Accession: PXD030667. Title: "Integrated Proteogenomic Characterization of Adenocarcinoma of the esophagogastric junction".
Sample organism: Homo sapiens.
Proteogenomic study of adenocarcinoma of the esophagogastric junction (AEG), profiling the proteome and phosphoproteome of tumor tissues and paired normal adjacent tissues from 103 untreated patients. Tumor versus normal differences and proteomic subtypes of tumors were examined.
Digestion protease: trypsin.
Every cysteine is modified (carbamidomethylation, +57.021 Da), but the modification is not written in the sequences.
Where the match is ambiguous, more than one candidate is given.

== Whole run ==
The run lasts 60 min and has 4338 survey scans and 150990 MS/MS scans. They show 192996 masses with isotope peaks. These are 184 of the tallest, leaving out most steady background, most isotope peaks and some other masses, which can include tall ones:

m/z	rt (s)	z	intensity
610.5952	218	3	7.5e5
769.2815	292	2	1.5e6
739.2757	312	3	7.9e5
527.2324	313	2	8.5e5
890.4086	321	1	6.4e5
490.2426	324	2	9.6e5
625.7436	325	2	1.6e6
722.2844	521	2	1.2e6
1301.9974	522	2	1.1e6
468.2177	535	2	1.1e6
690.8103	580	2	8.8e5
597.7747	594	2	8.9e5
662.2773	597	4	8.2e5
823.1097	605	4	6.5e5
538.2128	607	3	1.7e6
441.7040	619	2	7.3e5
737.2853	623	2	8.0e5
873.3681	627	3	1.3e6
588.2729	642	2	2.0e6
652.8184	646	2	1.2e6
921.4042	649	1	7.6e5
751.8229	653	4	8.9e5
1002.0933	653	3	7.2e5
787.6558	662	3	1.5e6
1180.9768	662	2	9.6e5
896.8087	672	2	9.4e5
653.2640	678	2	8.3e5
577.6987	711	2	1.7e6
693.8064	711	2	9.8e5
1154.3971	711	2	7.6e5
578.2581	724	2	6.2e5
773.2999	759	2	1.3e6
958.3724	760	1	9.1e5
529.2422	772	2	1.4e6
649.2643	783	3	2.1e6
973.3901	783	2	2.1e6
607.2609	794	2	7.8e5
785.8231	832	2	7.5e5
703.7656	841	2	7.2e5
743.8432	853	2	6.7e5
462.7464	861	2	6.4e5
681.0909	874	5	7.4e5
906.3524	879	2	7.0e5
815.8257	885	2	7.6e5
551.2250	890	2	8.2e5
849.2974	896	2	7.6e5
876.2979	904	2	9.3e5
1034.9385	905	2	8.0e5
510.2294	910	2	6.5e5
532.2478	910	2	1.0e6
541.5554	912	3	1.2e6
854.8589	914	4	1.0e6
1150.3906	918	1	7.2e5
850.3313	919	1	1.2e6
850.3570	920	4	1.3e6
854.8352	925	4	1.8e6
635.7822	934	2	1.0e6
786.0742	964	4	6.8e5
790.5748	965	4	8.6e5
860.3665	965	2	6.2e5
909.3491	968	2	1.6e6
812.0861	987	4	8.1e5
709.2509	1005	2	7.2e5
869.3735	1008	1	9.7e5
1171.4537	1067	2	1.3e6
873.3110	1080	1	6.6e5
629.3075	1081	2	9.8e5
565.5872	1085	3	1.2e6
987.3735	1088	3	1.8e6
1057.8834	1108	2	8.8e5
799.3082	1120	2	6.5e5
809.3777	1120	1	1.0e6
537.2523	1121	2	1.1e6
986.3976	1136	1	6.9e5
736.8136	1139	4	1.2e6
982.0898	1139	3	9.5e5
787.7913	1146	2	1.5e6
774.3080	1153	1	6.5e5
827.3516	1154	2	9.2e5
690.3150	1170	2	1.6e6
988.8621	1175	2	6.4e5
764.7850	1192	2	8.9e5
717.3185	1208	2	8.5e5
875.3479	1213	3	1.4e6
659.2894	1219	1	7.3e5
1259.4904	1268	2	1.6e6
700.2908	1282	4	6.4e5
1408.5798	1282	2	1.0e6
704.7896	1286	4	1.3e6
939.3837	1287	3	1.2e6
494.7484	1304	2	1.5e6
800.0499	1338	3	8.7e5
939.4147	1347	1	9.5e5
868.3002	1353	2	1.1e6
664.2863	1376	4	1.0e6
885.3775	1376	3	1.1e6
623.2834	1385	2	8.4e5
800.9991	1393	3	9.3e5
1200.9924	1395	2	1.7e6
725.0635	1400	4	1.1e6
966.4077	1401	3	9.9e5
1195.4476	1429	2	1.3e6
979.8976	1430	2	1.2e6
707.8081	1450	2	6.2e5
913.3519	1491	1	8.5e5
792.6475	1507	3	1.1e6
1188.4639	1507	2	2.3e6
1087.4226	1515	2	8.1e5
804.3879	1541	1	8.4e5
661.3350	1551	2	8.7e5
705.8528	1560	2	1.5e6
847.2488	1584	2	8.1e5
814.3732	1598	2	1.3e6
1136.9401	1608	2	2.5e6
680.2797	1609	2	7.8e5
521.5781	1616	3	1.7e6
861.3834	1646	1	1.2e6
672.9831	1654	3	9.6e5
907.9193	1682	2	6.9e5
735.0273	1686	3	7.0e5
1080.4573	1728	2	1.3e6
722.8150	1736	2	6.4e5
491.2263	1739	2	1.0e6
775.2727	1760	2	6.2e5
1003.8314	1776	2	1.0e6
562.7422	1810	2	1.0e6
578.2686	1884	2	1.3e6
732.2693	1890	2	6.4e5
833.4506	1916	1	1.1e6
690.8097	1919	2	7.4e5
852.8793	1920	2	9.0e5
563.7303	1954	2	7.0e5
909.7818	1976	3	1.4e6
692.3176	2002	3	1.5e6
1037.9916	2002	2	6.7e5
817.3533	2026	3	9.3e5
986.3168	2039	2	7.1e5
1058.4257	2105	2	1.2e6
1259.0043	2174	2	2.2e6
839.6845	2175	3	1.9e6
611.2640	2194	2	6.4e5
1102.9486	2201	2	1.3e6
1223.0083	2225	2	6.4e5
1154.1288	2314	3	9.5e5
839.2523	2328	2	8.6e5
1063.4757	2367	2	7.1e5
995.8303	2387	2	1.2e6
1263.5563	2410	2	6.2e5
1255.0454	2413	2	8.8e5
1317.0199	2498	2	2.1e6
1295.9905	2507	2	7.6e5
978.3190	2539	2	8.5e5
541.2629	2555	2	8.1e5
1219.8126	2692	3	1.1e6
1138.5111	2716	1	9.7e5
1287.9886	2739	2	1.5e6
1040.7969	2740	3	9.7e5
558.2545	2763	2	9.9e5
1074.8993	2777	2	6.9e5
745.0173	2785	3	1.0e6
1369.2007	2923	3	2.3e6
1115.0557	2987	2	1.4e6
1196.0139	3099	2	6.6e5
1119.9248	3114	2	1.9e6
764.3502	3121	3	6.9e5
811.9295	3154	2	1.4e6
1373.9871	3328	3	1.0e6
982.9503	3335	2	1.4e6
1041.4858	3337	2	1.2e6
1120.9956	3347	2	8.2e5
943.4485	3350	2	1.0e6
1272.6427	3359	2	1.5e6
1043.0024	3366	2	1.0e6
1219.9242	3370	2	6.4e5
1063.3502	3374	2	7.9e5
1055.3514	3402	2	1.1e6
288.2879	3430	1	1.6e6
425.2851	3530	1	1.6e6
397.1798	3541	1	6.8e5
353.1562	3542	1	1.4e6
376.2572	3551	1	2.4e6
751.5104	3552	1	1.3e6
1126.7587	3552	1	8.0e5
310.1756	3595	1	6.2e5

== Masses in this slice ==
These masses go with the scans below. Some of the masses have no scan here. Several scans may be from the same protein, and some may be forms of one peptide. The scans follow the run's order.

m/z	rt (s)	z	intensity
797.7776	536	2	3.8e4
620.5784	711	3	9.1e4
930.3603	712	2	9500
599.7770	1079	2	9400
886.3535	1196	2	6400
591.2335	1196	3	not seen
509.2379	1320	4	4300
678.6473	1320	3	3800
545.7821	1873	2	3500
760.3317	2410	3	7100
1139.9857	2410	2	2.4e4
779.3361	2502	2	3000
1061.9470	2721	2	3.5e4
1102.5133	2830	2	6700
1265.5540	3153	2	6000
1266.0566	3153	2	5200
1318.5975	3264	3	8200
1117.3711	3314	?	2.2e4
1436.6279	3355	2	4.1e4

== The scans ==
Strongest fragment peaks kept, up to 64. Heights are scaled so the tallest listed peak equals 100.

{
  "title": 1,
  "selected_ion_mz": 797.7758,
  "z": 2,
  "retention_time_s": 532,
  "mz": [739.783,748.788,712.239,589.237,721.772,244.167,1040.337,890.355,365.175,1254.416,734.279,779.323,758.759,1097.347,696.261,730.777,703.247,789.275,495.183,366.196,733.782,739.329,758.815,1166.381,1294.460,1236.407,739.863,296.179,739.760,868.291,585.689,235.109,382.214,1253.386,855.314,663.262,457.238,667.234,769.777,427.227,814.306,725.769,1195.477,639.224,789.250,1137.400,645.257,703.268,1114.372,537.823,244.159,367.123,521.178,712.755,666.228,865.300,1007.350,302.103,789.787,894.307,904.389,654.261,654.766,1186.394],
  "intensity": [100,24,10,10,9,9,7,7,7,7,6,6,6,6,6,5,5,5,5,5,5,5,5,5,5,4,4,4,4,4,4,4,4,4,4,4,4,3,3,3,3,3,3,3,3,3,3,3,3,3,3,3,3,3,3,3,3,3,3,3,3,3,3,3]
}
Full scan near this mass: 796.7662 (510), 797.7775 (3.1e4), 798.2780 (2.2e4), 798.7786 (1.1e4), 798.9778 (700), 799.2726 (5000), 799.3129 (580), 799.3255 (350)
Possible identities:
#1 [+42.0106]-AS[+79.9663]ASQGADDDGS[+79.9663]RR (long shot)
#2 [+42.0106]-ASAS[+79.9663]QGADDDGS[+79.9663]RR (long shot)
The doubt is over which residue is modified.
From: Adenosine deaminase domain-containing protein 2 (ADAD2, Q8NCV1), if the peptide is right
Peak identities (top candidate): prec-H3PO4++ (748.788); prec-NH3++ (789.275); b10 (1040.337); b11 (1097.347); b12-H3PO4 (1166.381)

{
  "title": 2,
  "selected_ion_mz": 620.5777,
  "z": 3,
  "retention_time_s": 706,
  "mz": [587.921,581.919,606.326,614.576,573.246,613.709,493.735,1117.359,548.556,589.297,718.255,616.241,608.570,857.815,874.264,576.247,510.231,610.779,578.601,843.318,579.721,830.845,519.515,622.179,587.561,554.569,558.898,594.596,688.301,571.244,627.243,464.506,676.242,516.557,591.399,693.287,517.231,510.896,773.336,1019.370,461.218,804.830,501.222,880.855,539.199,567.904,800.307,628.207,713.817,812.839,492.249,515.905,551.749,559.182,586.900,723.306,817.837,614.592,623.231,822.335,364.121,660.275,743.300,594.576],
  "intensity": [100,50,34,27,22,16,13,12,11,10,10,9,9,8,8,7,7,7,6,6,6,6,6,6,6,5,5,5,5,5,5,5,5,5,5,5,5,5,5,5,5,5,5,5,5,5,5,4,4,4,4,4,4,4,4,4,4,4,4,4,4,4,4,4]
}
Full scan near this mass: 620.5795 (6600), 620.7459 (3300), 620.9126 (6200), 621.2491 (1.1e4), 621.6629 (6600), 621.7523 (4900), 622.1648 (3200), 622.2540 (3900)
Possible identities:
#1 TDTS[+79.9663]HHDQDHPTFNK (likely)
#2 TDT[+79.9663]SHHDQDHPTFNK (long shot)
The doubt is over which residue is modified.
From: Alpha-1-antitrypsin (SERPINA1, P01009)
Peak identities (top candidate): y4-NH3 (492.249); y8++ (493.735); y13+++ (548.556); b9++ (559.182); y14+++ (586.900); prec-H3PO4+++ (587.921); y5-NH3 (589.297); y5 (606.326); y10-H2O++ (610.779); prec-H2O+++ (614.576); b5 (622.179); b11-H3PO4++ (627.243); b11++ (676.242); y11++ (688.301); b12-NH3++ (718.255); y13-H3PO4++ (773.336); b13++ (800.307); y13++ (822.335); y14-H3PO4++ (830.845); b7 (874.264); b9-H3PO4 (1019.370); b9 (1117.359)

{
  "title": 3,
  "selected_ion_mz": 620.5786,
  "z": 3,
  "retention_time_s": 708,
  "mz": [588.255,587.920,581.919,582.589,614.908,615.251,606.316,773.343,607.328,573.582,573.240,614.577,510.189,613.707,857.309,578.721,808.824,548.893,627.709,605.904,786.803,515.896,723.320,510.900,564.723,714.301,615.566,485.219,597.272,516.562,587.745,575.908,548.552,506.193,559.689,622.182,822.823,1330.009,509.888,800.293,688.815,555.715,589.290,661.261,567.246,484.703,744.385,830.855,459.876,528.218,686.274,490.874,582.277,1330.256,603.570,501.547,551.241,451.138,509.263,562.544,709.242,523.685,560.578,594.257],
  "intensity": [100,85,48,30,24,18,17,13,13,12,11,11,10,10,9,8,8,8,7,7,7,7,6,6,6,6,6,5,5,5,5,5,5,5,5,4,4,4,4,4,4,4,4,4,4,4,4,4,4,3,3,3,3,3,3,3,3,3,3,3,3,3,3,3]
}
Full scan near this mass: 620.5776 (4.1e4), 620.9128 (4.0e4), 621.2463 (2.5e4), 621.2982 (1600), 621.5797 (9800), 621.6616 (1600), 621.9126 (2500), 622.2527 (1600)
Possible identities:
#1 TDTS[+79.9663]HHDQDHPTFNK (likely)
#2 TDT[+79.9663]SHHDQDHPTFNK (long shot)
The doubt is over which residue is modified.
From: Alpha-1-antitrypsin (SERPINA1, P01009)
Peak identities (top candidate): y8-NH3++ (485.219); y4 (509.263); b9-H3PO4++ (510.189); y13+++ (548.552); y9++ (551.241); b10-H3PO4++ (578.721); prec-H3PO4+++ (587.920); prec-H3PO4+++ 13C (588.255); y5-NH3 (589.290); y5 (606.316); prec-H2O+++ (614.577); prec-NH3+++ (614.908); b5 (622.182); b10++ (627.709); b6-H3PO4 (661.261); y13-H3PO4++ (773.343); b13++ (800.293); y14-H3PO4++ (830.855); b14++ (857.309)

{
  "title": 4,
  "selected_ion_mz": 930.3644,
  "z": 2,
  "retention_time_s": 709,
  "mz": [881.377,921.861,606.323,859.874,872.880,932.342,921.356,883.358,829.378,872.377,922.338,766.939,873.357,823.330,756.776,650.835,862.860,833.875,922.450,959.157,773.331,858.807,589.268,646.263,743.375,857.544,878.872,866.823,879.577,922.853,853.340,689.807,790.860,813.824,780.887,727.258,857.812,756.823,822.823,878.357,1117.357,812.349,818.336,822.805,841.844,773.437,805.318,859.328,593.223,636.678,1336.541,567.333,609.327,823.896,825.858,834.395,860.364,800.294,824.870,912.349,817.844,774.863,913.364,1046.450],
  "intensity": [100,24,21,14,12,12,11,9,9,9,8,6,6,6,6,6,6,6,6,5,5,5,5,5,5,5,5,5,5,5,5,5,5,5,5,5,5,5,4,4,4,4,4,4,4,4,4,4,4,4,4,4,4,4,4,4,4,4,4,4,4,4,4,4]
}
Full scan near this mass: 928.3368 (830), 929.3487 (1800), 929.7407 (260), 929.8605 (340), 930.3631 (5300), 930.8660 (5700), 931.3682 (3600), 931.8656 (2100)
Possible identities:
#1 TDTS[+79.9663]HHDQDHPTFNK (toss-up)
#2 T[+79.9663]DTSHHDQDHPTFNK (long shot)
#3 TDT[+79.9663]SHHDQDHPTFNK (long shot)
The doubt is over which residue is modified.
From: Alpha-1-antitrypsin (SERPINA1, P01009)
Peak identities (top candidate): y5 (606.323); y6 (743.375); y13-H3PO4++ (773.331); b13++ (800.294); y13-NH3++ (813.824); prec-H3PO4++ (881.377); prec-H2O++ (921.356); prec-NH3++ (921.861); b9 (1117.357)

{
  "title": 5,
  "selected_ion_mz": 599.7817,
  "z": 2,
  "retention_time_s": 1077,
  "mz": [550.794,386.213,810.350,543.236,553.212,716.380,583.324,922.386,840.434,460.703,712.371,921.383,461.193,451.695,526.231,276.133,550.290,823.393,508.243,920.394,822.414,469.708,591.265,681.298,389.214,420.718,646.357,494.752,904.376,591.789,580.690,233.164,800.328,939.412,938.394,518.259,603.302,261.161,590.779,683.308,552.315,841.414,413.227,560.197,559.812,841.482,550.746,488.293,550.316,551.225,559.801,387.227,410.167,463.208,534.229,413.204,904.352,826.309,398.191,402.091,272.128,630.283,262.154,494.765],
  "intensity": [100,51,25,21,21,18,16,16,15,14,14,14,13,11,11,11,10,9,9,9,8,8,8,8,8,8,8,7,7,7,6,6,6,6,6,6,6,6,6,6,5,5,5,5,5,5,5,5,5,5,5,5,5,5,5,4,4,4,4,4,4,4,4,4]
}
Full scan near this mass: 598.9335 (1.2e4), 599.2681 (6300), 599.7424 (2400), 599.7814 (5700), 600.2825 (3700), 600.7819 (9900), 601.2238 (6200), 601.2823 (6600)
Possible identities:
#1 LFQEKS[+79.9663]PNR (near certain)
From: Probable ATP-dependent RNA helicase DHX40 (DHX40, Q8IX18)
Peak identities: a2 (233.164); b2 (261.161); internal-FQ (276.133); y3 (386.213); b3 (389.214); y7-H3PO4++ (420.718); y7-H2O++ (460.703); y7-NH3++ (461.193); y7++ (469.708); b4 (518.259); y8-H2O++ (534.229); y8++ (543.236); prec-H3PO4++ (550.794); y4 (553.212); y5-H3PO4 (583.324); prec-H2O++ (590.779); prec-NH3++ (591.265); b5 (646.357); y5 (681.298); y6-H3PO4 (712.371); y6 (810.350); y7-H3PO4 (840.434); y7-H2O (920.394); y7-NH3 (921.383); y7-NH3 13C (922.386); y7 (938.394)

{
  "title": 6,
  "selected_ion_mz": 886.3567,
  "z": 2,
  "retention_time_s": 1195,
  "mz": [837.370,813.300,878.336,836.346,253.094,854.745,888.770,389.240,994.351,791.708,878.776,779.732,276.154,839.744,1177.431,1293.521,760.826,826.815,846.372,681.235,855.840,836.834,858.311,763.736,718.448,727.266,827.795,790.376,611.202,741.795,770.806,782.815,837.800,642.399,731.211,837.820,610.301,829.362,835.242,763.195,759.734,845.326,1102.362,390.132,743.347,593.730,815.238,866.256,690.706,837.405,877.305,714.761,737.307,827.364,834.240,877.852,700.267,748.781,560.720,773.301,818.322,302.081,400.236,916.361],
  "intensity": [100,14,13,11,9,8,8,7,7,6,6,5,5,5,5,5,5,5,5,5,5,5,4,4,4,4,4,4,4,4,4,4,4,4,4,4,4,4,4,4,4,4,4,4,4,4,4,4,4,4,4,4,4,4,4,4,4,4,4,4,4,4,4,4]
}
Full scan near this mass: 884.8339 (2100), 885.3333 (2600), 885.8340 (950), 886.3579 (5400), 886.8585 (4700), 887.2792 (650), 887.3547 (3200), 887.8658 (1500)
Possible identities:
#1 HDKS[+79.9663]STEEEMEIEK (toss-up)
#2 HDKSS[+79.9663]TEEEMEIEK (long shot)
#3 HDKSST[+79.9663]EEEMEIEK (long shot)
The doubt is over which residue is modified.
From: Golgin subfamily B member 1 (GOLGB1, Q14789)
Peak identities (top candidate): b2 (253.094); y2 (276.154); y3 (389.240); internal-EEM (390.132); b12++ (748.781); b13++ (813.300); prec-H3PO4++ (837.370); prec-NH3++ (877.852); b8 (994.351)

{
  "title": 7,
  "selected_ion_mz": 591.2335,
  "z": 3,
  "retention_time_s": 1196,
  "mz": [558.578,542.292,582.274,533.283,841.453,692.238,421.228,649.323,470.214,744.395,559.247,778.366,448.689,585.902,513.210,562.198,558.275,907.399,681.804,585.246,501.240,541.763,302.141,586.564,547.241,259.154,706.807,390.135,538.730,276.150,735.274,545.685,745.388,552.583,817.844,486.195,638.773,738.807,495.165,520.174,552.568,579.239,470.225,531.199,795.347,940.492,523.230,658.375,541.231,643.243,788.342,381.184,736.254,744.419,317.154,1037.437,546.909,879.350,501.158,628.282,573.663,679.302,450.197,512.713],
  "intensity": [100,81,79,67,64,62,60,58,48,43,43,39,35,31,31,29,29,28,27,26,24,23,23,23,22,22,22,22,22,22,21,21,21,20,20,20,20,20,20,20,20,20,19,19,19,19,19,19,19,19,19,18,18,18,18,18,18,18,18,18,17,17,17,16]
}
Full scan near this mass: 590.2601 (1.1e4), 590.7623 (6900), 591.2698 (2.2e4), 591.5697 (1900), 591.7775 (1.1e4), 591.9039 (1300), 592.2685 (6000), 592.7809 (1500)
Possible identities:
#1 HDKS[+79.9663]STEEEMEIEK (toss-up)
#2 HDKSS[+79.9663]TEEEMEIEK (long shot)
#3 HDKSST[+79.9663]EEEMEIEK (long shot)
The doubt is over which residue is modified.
From: Golgin subfamily B member 1 (GOLGB1, Q14789)
Peak identities (top candidate): y2 (276.150); b3 (381.184); b8-H3PO4++ (448.689); b9-H3PO4++ (513.210); prec-H3PO4+++ (558.578); b9++ (562.198); prec-H2O+++ (585.246); b11-H3PO4++ (643.243); y5 (649.323); b11++ (692.238); b6 (736.254); y6 (778.366); y13++ (817.844); y7 (907.399)

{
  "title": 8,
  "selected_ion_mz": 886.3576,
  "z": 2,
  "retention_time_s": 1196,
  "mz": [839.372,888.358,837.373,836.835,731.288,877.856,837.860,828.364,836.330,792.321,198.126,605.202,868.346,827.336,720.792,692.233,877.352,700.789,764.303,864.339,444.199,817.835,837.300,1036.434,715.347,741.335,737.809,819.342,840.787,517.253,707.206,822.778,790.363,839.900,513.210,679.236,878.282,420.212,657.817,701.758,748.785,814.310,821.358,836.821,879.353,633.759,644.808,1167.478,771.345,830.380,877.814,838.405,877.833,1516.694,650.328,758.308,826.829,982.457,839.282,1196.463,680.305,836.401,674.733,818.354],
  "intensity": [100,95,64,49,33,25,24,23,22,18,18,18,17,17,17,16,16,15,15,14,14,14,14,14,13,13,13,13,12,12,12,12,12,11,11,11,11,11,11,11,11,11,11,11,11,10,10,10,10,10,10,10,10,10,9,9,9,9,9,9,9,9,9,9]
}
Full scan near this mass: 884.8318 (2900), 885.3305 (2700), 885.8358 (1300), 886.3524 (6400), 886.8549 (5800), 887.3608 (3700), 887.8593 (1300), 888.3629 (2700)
Possible identities:
#1 HDKS[+79.9663]STEEEMEIEK (toss-up)
#2 HDKSS[+79.9663]TEEEMEIEK (long shot)
#3 HDKSST[+79.9663]EEEMEIEK (long shot)
The doubt is over which residue is modified.
From: Golgin subfamily B member 1 (GOLGB1, Q14789)
Peak identities (top candidate): b9-H3PO4++ (513.210); b11++ (692.233); b12++ (748.785); b13-H3PO4++ (764.303); y13++ (817.835); prec-H3PO4++ (837.373); prec-H2O++ (877.352); prec-NH3++ (877.856); y8 (1036.434)

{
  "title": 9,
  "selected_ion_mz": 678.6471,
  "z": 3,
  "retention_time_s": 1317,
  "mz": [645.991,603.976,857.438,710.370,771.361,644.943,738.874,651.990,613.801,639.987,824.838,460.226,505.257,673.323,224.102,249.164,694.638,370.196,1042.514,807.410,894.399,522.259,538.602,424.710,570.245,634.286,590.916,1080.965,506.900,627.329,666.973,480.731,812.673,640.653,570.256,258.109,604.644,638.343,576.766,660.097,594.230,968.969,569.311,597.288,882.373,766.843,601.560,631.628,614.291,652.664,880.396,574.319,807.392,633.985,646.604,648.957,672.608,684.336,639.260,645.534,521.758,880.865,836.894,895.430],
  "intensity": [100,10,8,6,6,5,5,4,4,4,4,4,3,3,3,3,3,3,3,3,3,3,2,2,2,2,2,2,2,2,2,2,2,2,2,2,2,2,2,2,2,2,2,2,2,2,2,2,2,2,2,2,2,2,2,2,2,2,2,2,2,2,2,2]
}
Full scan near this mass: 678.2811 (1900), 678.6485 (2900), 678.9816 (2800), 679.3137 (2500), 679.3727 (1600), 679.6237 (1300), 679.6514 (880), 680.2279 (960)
Possible identities:
#1 GS[+79.9663]PVHIHPSSALHEQETK (very likely)
From: Probable ATP-dependent RNA helicase DHX40 (DHX40, Q8IX18)
Peak identities: b3-H3PO4 (224.102); internal-EQ (258.109); b5-H3PO4 (460.226); y4 (505.257); y9++ (521.758); y16+++ (603.976); y11++ (613.801); prec-H3PO4+++ (645.991); y12-H2O++ (673.323); b7-H3PO4 (710.370); y13++ (738.874); y6 (771.361); y14++ (807.410); b17-H3PO4++ (895.430); y9 (1042.514)

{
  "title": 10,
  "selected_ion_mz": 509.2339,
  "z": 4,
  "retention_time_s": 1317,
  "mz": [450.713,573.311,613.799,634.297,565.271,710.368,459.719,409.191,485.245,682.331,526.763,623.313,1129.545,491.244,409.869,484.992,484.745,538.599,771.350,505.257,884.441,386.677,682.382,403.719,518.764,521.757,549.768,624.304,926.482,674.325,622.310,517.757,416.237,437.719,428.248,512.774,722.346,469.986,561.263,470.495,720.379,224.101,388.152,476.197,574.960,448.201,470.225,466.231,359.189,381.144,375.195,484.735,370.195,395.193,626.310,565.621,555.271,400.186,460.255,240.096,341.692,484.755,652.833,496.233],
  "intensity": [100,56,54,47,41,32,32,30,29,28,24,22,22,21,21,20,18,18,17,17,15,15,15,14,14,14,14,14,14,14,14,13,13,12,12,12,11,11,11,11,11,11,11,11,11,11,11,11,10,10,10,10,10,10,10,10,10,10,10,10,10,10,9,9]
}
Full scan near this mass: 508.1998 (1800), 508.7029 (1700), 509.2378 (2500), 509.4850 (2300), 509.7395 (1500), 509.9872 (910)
Same neutral mass as scan 9, at another charge and at about the same time. Shared peaks include that scan's y4, y6, y9++ and y11++.
Possible identities:
#1 GS[+79.9663]PVHIHPSSALHEQETK (near certain)
From: Probable ATP-dependent RNA helicase DHX40 (DHX40, Q8IX18)
Peak identities: b3-H3PO4 (224.101); y3-H2O (359.189); prec-H3PO4++++ (484.745); prec-H3PO4++++ 13C (484.992); prec-H3PO4++++ 13C2 (485.245); b10-H3PO4++ (491.244); y4 (505.257); y9++ (521.757); b11-H3PO4++ (526.763); y14+++ (538.599); y10++ (565.271); b6-H3PO4 (573.311); y11++ (613.799); y5 (634.297); y12++ (682.331); b7-H3PO4 (710.368); y6 (771.350); y7 (884.441); y10 (1129.545)

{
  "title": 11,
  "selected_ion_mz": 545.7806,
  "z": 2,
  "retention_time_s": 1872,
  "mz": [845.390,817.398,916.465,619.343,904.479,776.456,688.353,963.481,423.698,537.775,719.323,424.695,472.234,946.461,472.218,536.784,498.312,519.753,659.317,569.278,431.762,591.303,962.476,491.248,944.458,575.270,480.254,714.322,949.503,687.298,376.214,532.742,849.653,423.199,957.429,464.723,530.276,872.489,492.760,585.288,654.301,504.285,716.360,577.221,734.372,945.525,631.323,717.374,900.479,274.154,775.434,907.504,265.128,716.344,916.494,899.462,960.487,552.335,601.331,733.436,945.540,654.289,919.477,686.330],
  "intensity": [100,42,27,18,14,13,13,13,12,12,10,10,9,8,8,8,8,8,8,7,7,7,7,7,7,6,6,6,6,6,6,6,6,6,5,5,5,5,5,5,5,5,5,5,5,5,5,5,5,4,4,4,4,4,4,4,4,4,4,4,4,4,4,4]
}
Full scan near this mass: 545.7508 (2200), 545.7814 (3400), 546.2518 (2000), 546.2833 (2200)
Possible identities:
#1 WERPFEVK (very likely)
From: Alpha-1-antitrypsin (SERPINA1, P01009)
Peak identities: b6++ (423.199); b3 (472.234); y4-H2O (504.285); prec-H2O++ (536.784); b4 (569.278); y5-H2O (601.331); y5 (619.343); a5 (688.353); b5 (716.344); y6 (775.434); a6 (817.398); b6 (845.390); y7 (904.479); a7 (916.465); b7 (944.458)

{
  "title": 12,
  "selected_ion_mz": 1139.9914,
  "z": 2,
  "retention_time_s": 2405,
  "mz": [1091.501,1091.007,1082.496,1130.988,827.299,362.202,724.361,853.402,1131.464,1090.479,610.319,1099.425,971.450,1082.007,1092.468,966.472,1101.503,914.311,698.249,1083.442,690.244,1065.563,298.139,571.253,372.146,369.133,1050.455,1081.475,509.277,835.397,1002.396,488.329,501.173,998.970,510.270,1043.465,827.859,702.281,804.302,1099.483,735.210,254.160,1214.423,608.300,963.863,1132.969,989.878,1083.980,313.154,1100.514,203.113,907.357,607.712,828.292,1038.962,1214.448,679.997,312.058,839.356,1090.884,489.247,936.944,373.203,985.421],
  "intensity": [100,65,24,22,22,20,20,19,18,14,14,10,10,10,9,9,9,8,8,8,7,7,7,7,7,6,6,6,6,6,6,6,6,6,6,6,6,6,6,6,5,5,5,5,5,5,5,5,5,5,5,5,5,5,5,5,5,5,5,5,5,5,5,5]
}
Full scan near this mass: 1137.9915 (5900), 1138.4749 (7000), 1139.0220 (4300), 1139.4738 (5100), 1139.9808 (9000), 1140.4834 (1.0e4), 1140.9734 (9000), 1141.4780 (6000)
Possible identities:
#1 RSS[+79.9663]SAEESGQDVLENTFSQK (toss-up)
#2 RSSS[+79.9663]AEESGQDVLENTFSQK (long shot)
#3 RS[+79.9663]SSAEESGQDVLENTFSQK (long shot)
The doubt is over which residue is modified.
From: Golgin subfamily B member 1 (GOLGB1, Q14789)
Peak identities (top candidate): y3 (362.202); y4 (509.277); b11++ (607.712); y5 (610.319); b6 (698.249); y6 (724.361); b7 (827.299); y7-H2O (835.397); y7 (853.402); b8 (914.311); y8 (966.472); y9 (1065.563); prec-H3PO4++ (1091.007); prec-H3PO4++ 13C (1091.501); b10 (1099.425); prec-H2O++ (1130.988); prec-NH3++ (1131.464); b11 (1214.423)

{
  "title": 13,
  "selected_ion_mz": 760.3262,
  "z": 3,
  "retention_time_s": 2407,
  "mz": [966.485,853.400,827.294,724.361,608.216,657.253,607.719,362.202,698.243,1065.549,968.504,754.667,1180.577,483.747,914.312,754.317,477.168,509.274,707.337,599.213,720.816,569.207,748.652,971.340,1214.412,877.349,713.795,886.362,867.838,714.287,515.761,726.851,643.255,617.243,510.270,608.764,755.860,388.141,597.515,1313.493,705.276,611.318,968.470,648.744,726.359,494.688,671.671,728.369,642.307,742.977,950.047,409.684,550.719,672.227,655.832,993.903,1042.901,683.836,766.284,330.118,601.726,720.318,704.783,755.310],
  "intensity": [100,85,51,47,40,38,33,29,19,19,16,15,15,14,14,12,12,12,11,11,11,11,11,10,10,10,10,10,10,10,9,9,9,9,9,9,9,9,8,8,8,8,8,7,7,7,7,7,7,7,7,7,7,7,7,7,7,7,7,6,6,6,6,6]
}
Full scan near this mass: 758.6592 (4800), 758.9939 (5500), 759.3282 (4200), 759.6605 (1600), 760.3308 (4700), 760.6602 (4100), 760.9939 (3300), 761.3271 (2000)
Possible identities:
#1 RSS[+79.9663]SAEESGQDVLENTFSQK (long shot)
#2 RS[+79.9663]SSAEESGQDVLENTFSQK (long shot)
#3 RSSS[+79.9663]AEESGQDVLENTFSQK (long shot)
The doubt is over which residue is modified.
From: Golgin subfamily B member 1 (GOLGB1, Q14789)
Peak identities (top candidate): y3 (362.202); b9-H2O++ (477.168); y8++ (483.747); y4 (509.274); b5 (569.207); b11-NH3++ (599.213); b11++ (607.719); b11++ 13C (608.216); b12-NH3++ (648.744); b12++ (657.253); b6 (698.243); b13-H2O++ (704.783); b13-NH3++ (705.276); y6-NH3 (707.337); b13++ (713.795); y6 (724.361); y13++ (726.851); prec-H2O+++ (754.317); prec-NH3+++ (754.667); b7 (827.294); y7 (853.400); b16-NH3++ (877.349); b8 (914.312); y8 (966.485); b9 (971.340); b18-H2O++ (993.903); y9 (1065.549); y10 (1180.577); b11 (1214.412); b12 (1313.493)

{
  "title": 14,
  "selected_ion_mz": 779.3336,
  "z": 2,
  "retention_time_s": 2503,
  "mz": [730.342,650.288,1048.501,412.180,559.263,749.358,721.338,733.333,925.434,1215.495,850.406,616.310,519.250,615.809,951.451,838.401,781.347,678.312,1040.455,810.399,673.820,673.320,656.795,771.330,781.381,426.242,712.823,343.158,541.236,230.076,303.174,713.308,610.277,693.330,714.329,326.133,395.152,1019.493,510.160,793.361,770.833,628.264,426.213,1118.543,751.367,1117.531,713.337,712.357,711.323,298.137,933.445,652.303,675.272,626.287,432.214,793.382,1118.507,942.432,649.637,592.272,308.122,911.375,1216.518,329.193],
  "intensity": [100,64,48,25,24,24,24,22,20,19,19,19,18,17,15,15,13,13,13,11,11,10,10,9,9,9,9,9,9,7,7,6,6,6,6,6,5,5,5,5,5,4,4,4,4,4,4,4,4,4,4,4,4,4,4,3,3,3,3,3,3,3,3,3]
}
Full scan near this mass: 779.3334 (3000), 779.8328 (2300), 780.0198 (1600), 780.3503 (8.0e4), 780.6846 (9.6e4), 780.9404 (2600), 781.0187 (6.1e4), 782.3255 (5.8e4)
Possible identities:
#1 NDLS[+79.9663]PTTVMSEGAR (near certain)
From: Flavin reductase (NADPH) (BLVRB, P30043)
Peak identities: b2 (230.076); y3 (303.174); b3-NH3 (326.133); b3 (343.158); b4-H3PO4 (412.180); y4 (432.214); b4 (510.160); y5 (519.250); y11-H3PO4++ (559.263); b6-H3PO4 (610.277); y12-H3PO4++ (615.809); y12-H3PO4++ 13C (616.310); y6 (650.288); y13-H3PO4++ (673.320); y13-H3PO4++ 13C (673.820); b7-H3PO4 (711.323); y13-H2O++ (713.308); prec-H3PO4++ (730.342); y7 (749.358); prec-NH3++ (770.833); b8-H3PO4 (810.399); y8 (850.406); y9-H2O (933.445); y9 (951.451); y10 (1048.501); y11-H3PO4 (1117.531); y11-H3PO4 13C (1118.543); y11 (1215.495)

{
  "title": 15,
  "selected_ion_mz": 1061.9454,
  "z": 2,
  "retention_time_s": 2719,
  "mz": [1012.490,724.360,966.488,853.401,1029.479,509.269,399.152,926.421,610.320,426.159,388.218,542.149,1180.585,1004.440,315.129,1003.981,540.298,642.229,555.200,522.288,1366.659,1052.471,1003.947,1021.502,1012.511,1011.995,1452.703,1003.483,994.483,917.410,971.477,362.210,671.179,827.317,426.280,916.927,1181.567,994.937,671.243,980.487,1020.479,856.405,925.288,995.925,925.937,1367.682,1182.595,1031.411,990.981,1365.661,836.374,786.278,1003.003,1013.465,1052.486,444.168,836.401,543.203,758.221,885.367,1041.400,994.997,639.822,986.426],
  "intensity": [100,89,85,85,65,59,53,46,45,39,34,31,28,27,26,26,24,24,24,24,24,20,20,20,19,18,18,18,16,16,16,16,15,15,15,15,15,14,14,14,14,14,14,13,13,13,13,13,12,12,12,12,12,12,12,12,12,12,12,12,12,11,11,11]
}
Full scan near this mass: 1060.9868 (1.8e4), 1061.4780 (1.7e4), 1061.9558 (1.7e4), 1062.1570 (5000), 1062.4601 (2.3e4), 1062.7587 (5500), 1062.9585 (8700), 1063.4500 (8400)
Possible identities:
#1 SSS[+79.9663]AEESGQDVLENTFSQK (toss-up)
#2 SS[+79.9663]SAEESGQDVLENTFSQK (long shot)
#3 S[+79.9663]SSAEESGQDVLENTFSQK (long shot)
The doubt is over which residue is modified.
From: Golgin subfamily B member 1 (GOLGB1, Q14789)
Peak identities (top candidate): b4-H3PO4 (315.129); y3 (362.210); b5-H3PO4 (444.168); y4 (509.269); b5 (542.149); y5 (610.320); b6 (671.179); y6 (724.360); b7 (758.221); y7-NH3 (836.374); y7 (853.401); b9-H2O (925.288); y17-H3PO4++ (925.937); y8 (966.488); y10 (1180.585); y12 (1365.661); y13 (1452.703)

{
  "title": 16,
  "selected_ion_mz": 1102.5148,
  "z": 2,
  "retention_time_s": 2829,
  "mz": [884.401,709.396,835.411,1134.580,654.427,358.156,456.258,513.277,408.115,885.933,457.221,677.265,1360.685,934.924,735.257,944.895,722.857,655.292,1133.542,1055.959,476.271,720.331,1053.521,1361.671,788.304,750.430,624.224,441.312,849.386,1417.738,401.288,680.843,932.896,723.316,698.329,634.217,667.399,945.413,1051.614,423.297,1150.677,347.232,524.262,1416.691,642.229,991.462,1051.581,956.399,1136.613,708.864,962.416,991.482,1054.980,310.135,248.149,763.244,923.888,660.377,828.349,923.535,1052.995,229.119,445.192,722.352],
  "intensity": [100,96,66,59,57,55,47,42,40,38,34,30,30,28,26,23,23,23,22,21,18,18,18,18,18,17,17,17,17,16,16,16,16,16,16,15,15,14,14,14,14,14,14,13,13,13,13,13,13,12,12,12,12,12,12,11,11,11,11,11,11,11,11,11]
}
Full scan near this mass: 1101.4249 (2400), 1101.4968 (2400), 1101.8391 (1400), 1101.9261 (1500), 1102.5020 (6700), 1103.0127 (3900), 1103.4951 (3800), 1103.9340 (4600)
Possible identities:
#1 EEAEGSGQPAVQEAS[+79.9663]PGVLLR (very likely)
From: Kelch domain-containing protein 7A (KLHDC7A, Q5VTJ3)
Peak identities: y3 (401.288); b7-H2O (642.229); y6 (654.427); y13++ (708.864); b8 (788.304); y9-H3PO4 (923.535); b10 (956.399); y10-H3PO4 (1051.581); prec-H3PO4++ (1053.521)

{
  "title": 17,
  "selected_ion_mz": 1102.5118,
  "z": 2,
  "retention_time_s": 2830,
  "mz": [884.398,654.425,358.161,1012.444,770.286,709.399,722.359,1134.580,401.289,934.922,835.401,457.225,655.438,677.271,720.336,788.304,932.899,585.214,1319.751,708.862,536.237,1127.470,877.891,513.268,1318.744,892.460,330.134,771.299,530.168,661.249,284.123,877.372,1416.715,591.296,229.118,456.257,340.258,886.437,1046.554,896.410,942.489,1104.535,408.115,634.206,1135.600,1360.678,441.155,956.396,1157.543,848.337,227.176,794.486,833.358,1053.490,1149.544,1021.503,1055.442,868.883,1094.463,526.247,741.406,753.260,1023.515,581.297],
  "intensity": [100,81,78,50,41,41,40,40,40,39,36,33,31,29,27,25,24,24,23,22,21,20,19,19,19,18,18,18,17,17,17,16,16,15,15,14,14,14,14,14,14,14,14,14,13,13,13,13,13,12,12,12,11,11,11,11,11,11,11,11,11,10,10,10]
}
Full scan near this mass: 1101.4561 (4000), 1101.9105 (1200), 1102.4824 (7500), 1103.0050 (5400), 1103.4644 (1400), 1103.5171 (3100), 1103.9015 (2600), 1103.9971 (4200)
The same precursor as scan 16 and at about the same time. Recurring here: scan 16's b8, b10, y3, y6 and y13++.
Possible identities:
#1 EEAEGSGQPAVQEAS[+79.9663]PGVLLR (very likely)
From: Kelch domain-containing protein 7A (KLHDC7A, Q5VTJ3)
Peak identities: y3 (401.289); b4-H2O (441.155); b6-H2O (585.214); y6 (654.425); y13++ (708.862); b8-H2O (770.286); b8 (788.304); y8-H3PO4 (794.486); y8 (892.460); b10 (956.396); y9 (1021.503); y10 (1149.544); y13-H3PO4 (1318.744); y13-H3PO4 13C (1319.751); y13 (1416.715)

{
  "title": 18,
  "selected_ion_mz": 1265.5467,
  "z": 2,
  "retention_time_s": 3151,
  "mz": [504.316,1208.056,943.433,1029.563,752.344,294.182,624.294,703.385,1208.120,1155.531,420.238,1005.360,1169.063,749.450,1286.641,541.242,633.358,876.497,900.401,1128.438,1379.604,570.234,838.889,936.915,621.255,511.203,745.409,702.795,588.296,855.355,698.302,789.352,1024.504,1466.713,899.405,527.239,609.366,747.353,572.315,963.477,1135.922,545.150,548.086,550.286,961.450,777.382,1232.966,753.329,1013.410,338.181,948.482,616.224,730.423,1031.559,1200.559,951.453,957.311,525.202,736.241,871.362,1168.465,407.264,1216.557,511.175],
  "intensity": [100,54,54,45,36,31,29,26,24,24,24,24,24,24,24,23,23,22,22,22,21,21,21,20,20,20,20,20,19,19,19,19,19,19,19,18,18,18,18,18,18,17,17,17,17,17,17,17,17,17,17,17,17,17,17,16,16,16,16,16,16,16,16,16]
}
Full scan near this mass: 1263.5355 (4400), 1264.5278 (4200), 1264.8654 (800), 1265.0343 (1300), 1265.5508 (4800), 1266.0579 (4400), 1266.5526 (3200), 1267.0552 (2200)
Possible identities:
#1 LPSTDQQESCSST[+79.9663]PGLEEPLFK (toss-up)
#2 LPSTDQQESCSS[+79.9663]TPGLEEPLFK (long shot)
#3 LPSTDQQESCS[+79.9663]STPGLEEPLFK (long shot)
The doubt is over which residue is modified.
From: Golgin subfamily B member 1 (GOLGB1, Q14789)
Peak identities (top candidate): y2 (294.182); y3 (407.264); y4 (504.316); b6-H2O (624.294); y5 (633.358); b7-NH3 (753.329); b8 (899.405); y9 (1029.563); prec-H3PO4++ (1216.557)

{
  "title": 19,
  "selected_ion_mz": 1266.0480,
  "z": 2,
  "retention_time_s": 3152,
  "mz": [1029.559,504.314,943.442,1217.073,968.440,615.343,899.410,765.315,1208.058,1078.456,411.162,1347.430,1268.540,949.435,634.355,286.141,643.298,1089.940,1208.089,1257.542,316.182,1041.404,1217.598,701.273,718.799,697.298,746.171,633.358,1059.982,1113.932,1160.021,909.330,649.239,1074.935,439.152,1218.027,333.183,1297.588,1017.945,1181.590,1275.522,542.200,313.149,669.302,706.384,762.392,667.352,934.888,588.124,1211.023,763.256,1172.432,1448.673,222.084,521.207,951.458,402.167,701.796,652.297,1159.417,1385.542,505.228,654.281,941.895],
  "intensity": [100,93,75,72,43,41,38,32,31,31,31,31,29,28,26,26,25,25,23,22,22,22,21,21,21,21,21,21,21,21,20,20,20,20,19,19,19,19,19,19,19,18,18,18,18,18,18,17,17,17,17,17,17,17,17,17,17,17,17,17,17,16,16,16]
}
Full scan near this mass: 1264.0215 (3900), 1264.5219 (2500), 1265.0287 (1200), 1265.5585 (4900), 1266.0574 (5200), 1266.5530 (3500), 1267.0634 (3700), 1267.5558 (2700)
Possible identities:
#1 LPSTDQQESCSST[+79.9663]PGLEEPLFK isolated at M+1 (toss-up)
#2 LPSTDQQESCSS[+79.9663]TPGLEEPLFK isolated at M+1 (long shot)
#3 LPSTDQQESCS[+79.9663]STPGLEEPLFK isolated at M+1 (long shot)
#4 LPSTDQQES[+79.9663]CSSTPGLEEPLFK isolated at M+1 (long shot)
The doubt is over which residue is modified.
From: Golgin subfamily B member 1 (GOLGB1, Q14789)
Peak identities (top candidate): y4 (504.314); y5-H2O (615.343); y5 (633.358); y5 13C (634.355); y6 (762.392); b8 (899.410); b9-H2O (968.440); y9 (1029.559); y21-H3PO4++ (1160.021); y11 (1297.588)

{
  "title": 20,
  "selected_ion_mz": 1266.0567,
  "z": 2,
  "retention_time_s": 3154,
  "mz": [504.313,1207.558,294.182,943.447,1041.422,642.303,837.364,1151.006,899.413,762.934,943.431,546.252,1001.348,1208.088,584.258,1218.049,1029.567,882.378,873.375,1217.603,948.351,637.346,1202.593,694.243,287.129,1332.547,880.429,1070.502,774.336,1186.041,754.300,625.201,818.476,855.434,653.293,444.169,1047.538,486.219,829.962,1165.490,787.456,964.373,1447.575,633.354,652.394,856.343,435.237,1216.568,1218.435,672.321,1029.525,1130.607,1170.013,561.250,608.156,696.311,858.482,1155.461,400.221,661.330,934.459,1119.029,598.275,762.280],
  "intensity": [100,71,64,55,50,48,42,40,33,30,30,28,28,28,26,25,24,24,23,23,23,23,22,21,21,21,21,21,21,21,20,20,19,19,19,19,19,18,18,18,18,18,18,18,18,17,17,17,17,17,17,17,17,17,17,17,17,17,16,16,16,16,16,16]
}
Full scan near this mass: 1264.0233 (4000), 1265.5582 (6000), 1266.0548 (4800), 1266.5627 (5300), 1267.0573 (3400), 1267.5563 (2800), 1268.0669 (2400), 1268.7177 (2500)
Possible identities:
#1 LPSTDQQESCSS[+79.9663]TPGLEEPLFK isolated at M+1 (long shot)
#2 LPSTDQQESCS[+79.9663]STPGLEEPLFK isolated at M+1 (long shot)
#3 LPSTDQQES[+79.9663]CSSTPGLEEPLFK isolated at M+1 (long shot)
#4 LPSTDQQESCSST[+79.9663]PGLEEPLFK isolated at M+1 (long shot)
The doubt is over which residue is modified.
From: Golgin subfamily B member 1 (GOLGB1, Q14789), if the peptide is right
Peak identities (top candidate): y2 (294.182); y4 (504.313); y5 (633.354); b6 (642.303); b8-NH3 (882.378); b8 (899.413); y9 (1029.567); y10 (1130.607); prec-H3PO4++ (1216.568)

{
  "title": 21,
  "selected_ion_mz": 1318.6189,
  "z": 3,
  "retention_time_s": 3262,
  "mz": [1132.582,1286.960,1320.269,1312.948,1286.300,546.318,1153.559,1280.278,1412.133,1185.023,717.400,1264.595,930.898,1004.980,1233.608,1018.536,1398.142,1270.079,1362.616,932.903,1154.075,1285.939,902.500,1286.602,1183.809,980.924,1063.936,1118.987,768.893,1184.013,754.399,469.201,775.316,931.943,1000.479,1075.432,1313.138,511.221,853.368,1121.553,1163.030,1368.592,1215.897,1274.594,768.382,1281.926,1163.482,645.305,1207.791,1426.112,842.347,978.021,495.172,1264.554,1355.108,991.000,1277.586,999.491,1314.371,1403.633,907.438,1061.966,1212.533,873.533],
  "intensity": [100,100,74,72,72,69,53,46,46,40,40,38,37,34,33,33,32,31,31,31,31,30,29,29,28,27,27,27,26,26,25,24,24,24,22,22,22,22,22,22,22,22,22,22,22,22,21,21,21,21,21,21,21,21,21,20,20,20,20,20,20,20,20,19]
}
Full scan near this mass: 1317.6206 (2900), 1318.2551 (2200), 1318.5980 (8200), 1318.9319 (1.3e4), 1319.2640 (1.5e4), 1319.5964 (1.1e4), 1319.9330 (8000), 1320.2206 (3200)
Possible identities:
#1 LPLQQHETASQTS[+79.9663]FPDVYNEGTQAVTEENIASLQK (toss-up)
#2 LPLQQHETASQT[+79.9663]SFPDVYNEGTQAVTEENIASLQK (long shot)
#3 LPLQQHETAS[+79.9663]QTSFPDVYNEGTQAVTEENIASLQK (long shot)
The doubt is over which residue is modified.
From: Golgin subfamily B member 1 (GOLGB1, Q14789)
Peak identities (top candidate): y5 (546.318); b6 (717.400); y8 (902.500); y17-H2O++ (907.438); b16++ (930.898); b9 (1018.536); b18++ (1061.966); b19++ (1118.987); y10 (1132.582); y21++ (1153.559); b21-H3PO4++ (1163.030); b11 (1233.608); b23-H3PO4++ (1277.586); prec-H3PO4+++ (1285.939); prec-NH3+++ (1312.948); b24-H3PO4++ (1313.138); b25-H3PO4++ (1362.616)

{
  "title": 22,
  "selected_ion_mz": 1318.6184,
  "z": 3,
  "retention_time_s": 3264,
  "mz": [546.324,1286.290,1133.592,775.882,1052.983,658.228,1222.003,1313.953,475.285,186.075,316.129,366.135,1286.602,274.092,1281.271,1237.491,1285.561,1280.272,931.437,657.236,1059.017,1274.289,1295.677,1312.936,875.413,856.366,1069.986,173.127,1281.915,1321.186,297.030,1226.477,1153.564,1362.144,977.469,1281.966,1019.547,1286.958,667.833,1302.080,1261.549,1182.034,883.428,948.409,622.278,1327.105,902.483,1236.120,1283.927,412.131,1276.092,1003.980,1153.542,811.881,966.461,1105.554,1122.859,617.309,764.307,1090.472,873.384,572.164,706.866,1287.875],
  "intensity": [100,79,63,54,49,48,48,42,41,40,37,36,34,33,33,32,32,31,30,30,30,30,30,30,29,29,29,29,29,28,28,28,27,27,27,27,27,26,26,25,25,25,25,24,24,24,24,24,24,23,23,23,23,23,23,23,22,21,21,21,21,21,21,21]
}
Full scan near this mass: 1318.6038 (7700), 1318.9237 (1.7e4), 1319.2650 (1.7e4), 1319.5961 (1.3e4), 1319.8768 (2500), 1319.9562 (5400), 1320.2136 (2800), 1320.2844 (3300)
Possible identities:
#1 LPLQQHETASQTS[+79.9663]FPDVYNEGTQAVTEENIASLQK (long shot)
#2 LPLQQHETASQTSFPDVYNEGTQAVT[+79.9663]EENIASLQK (long shot)
The doubt is over which residue is modified.
From: Golgin subfamily B member 1 (GOLGB1, Q14789), if the peptide is right
Peak identities (top candidate): y4 (475.285); y5 (546.324); b11++ (617.309); b12++ (667.833); y13-H2O++ (706.866); b14-H3PO4++ (775.882); b15++ (873.384); y8 (902.483); b17-H3PO4++ (931.437); b18-H2O++ (1052.983); b19-H3PO4++ (1069.986); b10 (1105.554); y21++ (1153.564); y23-NH3++ (1302.080); prec-NH3+++ (1312.936)

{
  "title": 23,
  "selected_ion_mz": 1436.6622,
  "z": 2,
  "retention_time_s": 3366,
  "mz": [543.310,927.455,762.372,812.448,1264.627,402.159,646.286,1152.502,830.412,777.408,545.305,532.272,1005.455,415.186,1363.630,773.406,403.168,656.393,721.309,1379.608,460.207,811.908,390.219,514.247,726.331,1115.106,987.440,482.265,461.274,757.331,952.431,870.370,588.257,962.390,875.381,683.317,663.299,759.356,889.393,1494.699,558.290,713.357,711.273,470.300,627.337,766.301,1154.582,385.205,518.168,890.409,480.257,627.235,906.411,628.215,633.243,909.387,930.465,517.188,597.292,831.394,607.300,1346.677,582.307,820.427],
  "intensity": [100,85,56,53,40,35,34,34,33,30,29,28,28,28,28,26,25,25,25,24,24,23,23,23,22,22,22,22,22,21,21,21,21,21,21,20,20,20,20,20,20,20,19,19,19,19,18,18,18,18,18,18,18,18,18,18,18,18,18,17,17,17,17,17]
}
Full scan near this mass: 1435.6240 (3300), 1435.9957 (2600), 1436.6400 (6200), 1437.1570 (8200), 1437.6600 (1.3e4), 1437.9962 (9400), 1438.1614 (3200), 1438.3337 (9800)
Possible identities:
#1 VFLEDTGQDFPLMPNEESS[+79.9663]LPAVEK (toss-up)
#2 VFLEDTGQDFPLMPNEES[+79.9663]SLPAVEK (long shot)
The doubt is over which residue is modified.
From: Golgin subfamily B member 1 (GOLGB1, Q14789)
Peak identities (top candidate): internal-DTGQ (402.159); y5 (543.310); y6 (656.393); b7 (762.372); y15-H3PO4++ (811.908); y8-H3PO4 (812.448); b8 (890.409); b9-H2O (987.440); b9 (1005.455); b10 (1152.502); y12 (1379.608)

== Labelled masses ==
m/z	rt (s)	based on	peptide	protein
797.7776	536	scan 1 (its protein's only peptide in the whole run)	[+42.0106]-AS[+79.9663]ASQGADDDGS[+79.9663]RR (only a guess)	ADAD2, if the peptide is right (rests on one peptide)
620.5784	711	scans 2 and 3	TDTS[+79.9663]HHDQDHPTFNK (site uncertain)	SERPINA1
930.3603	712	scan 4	TDTS[+79.9663]HHDQDHPTFNK (site uncertain)	SERPINA1
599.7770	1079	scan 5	LFQEKS[+79.9663]PNR	DHX40
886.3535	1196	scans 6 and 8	HDKS[+79.9663]STEEEMEIEK (site uncertain)	GOLGB1
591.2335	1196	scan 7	HDKS[+79.9663]STEEEMEIEK (site uncertain)	GOLGB1
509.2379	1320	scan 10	GS[+79.9663]PVHIHPSSALHEQETK	DHX40
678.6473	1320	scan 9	GS[+79.9663]PVHIHPSSALHEQETK	DHX40
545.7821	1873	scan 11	WERPFEVK	SERPINA1
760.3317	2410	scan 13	RSS[+79.9663]SAEESGQDVLENTFSQK (site uncertain)	GOLGB1
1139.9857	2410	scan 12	RSS[+79.9663]SAEESGQDVLENTFSQK (site uncertain)	GOLGB1
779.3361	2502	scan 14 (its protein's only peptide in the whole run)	NDLS[+79.9663]PTTVMSEGAR	BLVRB (rests on one peptide)
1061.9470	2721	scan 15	SSS[+79.9663]AEESGQDVLENTFSQK (site uncertain)	GOLGB1
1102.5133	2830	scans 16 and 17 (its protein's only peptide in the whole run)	EEAEGSGQPAVQEAS[+79.9663]PGVLLR	KLHDC7A (rests on one peptide)
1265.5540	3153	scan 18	LPSTDQQESCSST[+79.9663]PGLEEPLFK (site uncertain)	GOLGB1
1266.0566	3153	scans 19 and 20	LPSTDQQESCSST[+79.9663]PGLEEPLFK isolated at M+1 (site uncertain)	GOLGB1
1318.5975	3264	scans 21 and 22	LPLQQHETASQTS[+79.9663]FPDVYNEGTQAVTEENIASLQK (site uncertain)	GOLGB1
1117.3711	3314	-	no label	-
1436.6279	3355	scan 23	VFLEDTGQDFPLMPNEESS[+79.9663]LPAVEK (site uncertain)	GOLGB1

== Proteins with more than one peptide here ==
- Scans 2, 3, 4 and 11: 2 peptides of Alpha-1-antitrypsin (SERPINA1, P01009). These scans cover residues 35-49 and 218-225 of its 418 residues.
- Scans 5, 9 and 10: 2 peptides of Probable ATP-dependent RNA helicase DHX40 (DHX40, Q8IX18). These scans cover residues 192-200 and 647-664 of its 779 residues.
- Scans 6, 7, 8, 12, 13, 15, 18, 19, 21 and 23: 6 peptides of Golgin subfamily B member 1 (GOLGB1, Q14789). These scans cover residues 135-148, 441-475, 536-555, 613-637 and 1248-1269 of its 3259 residues. Scans 20 and 22 may belong here too.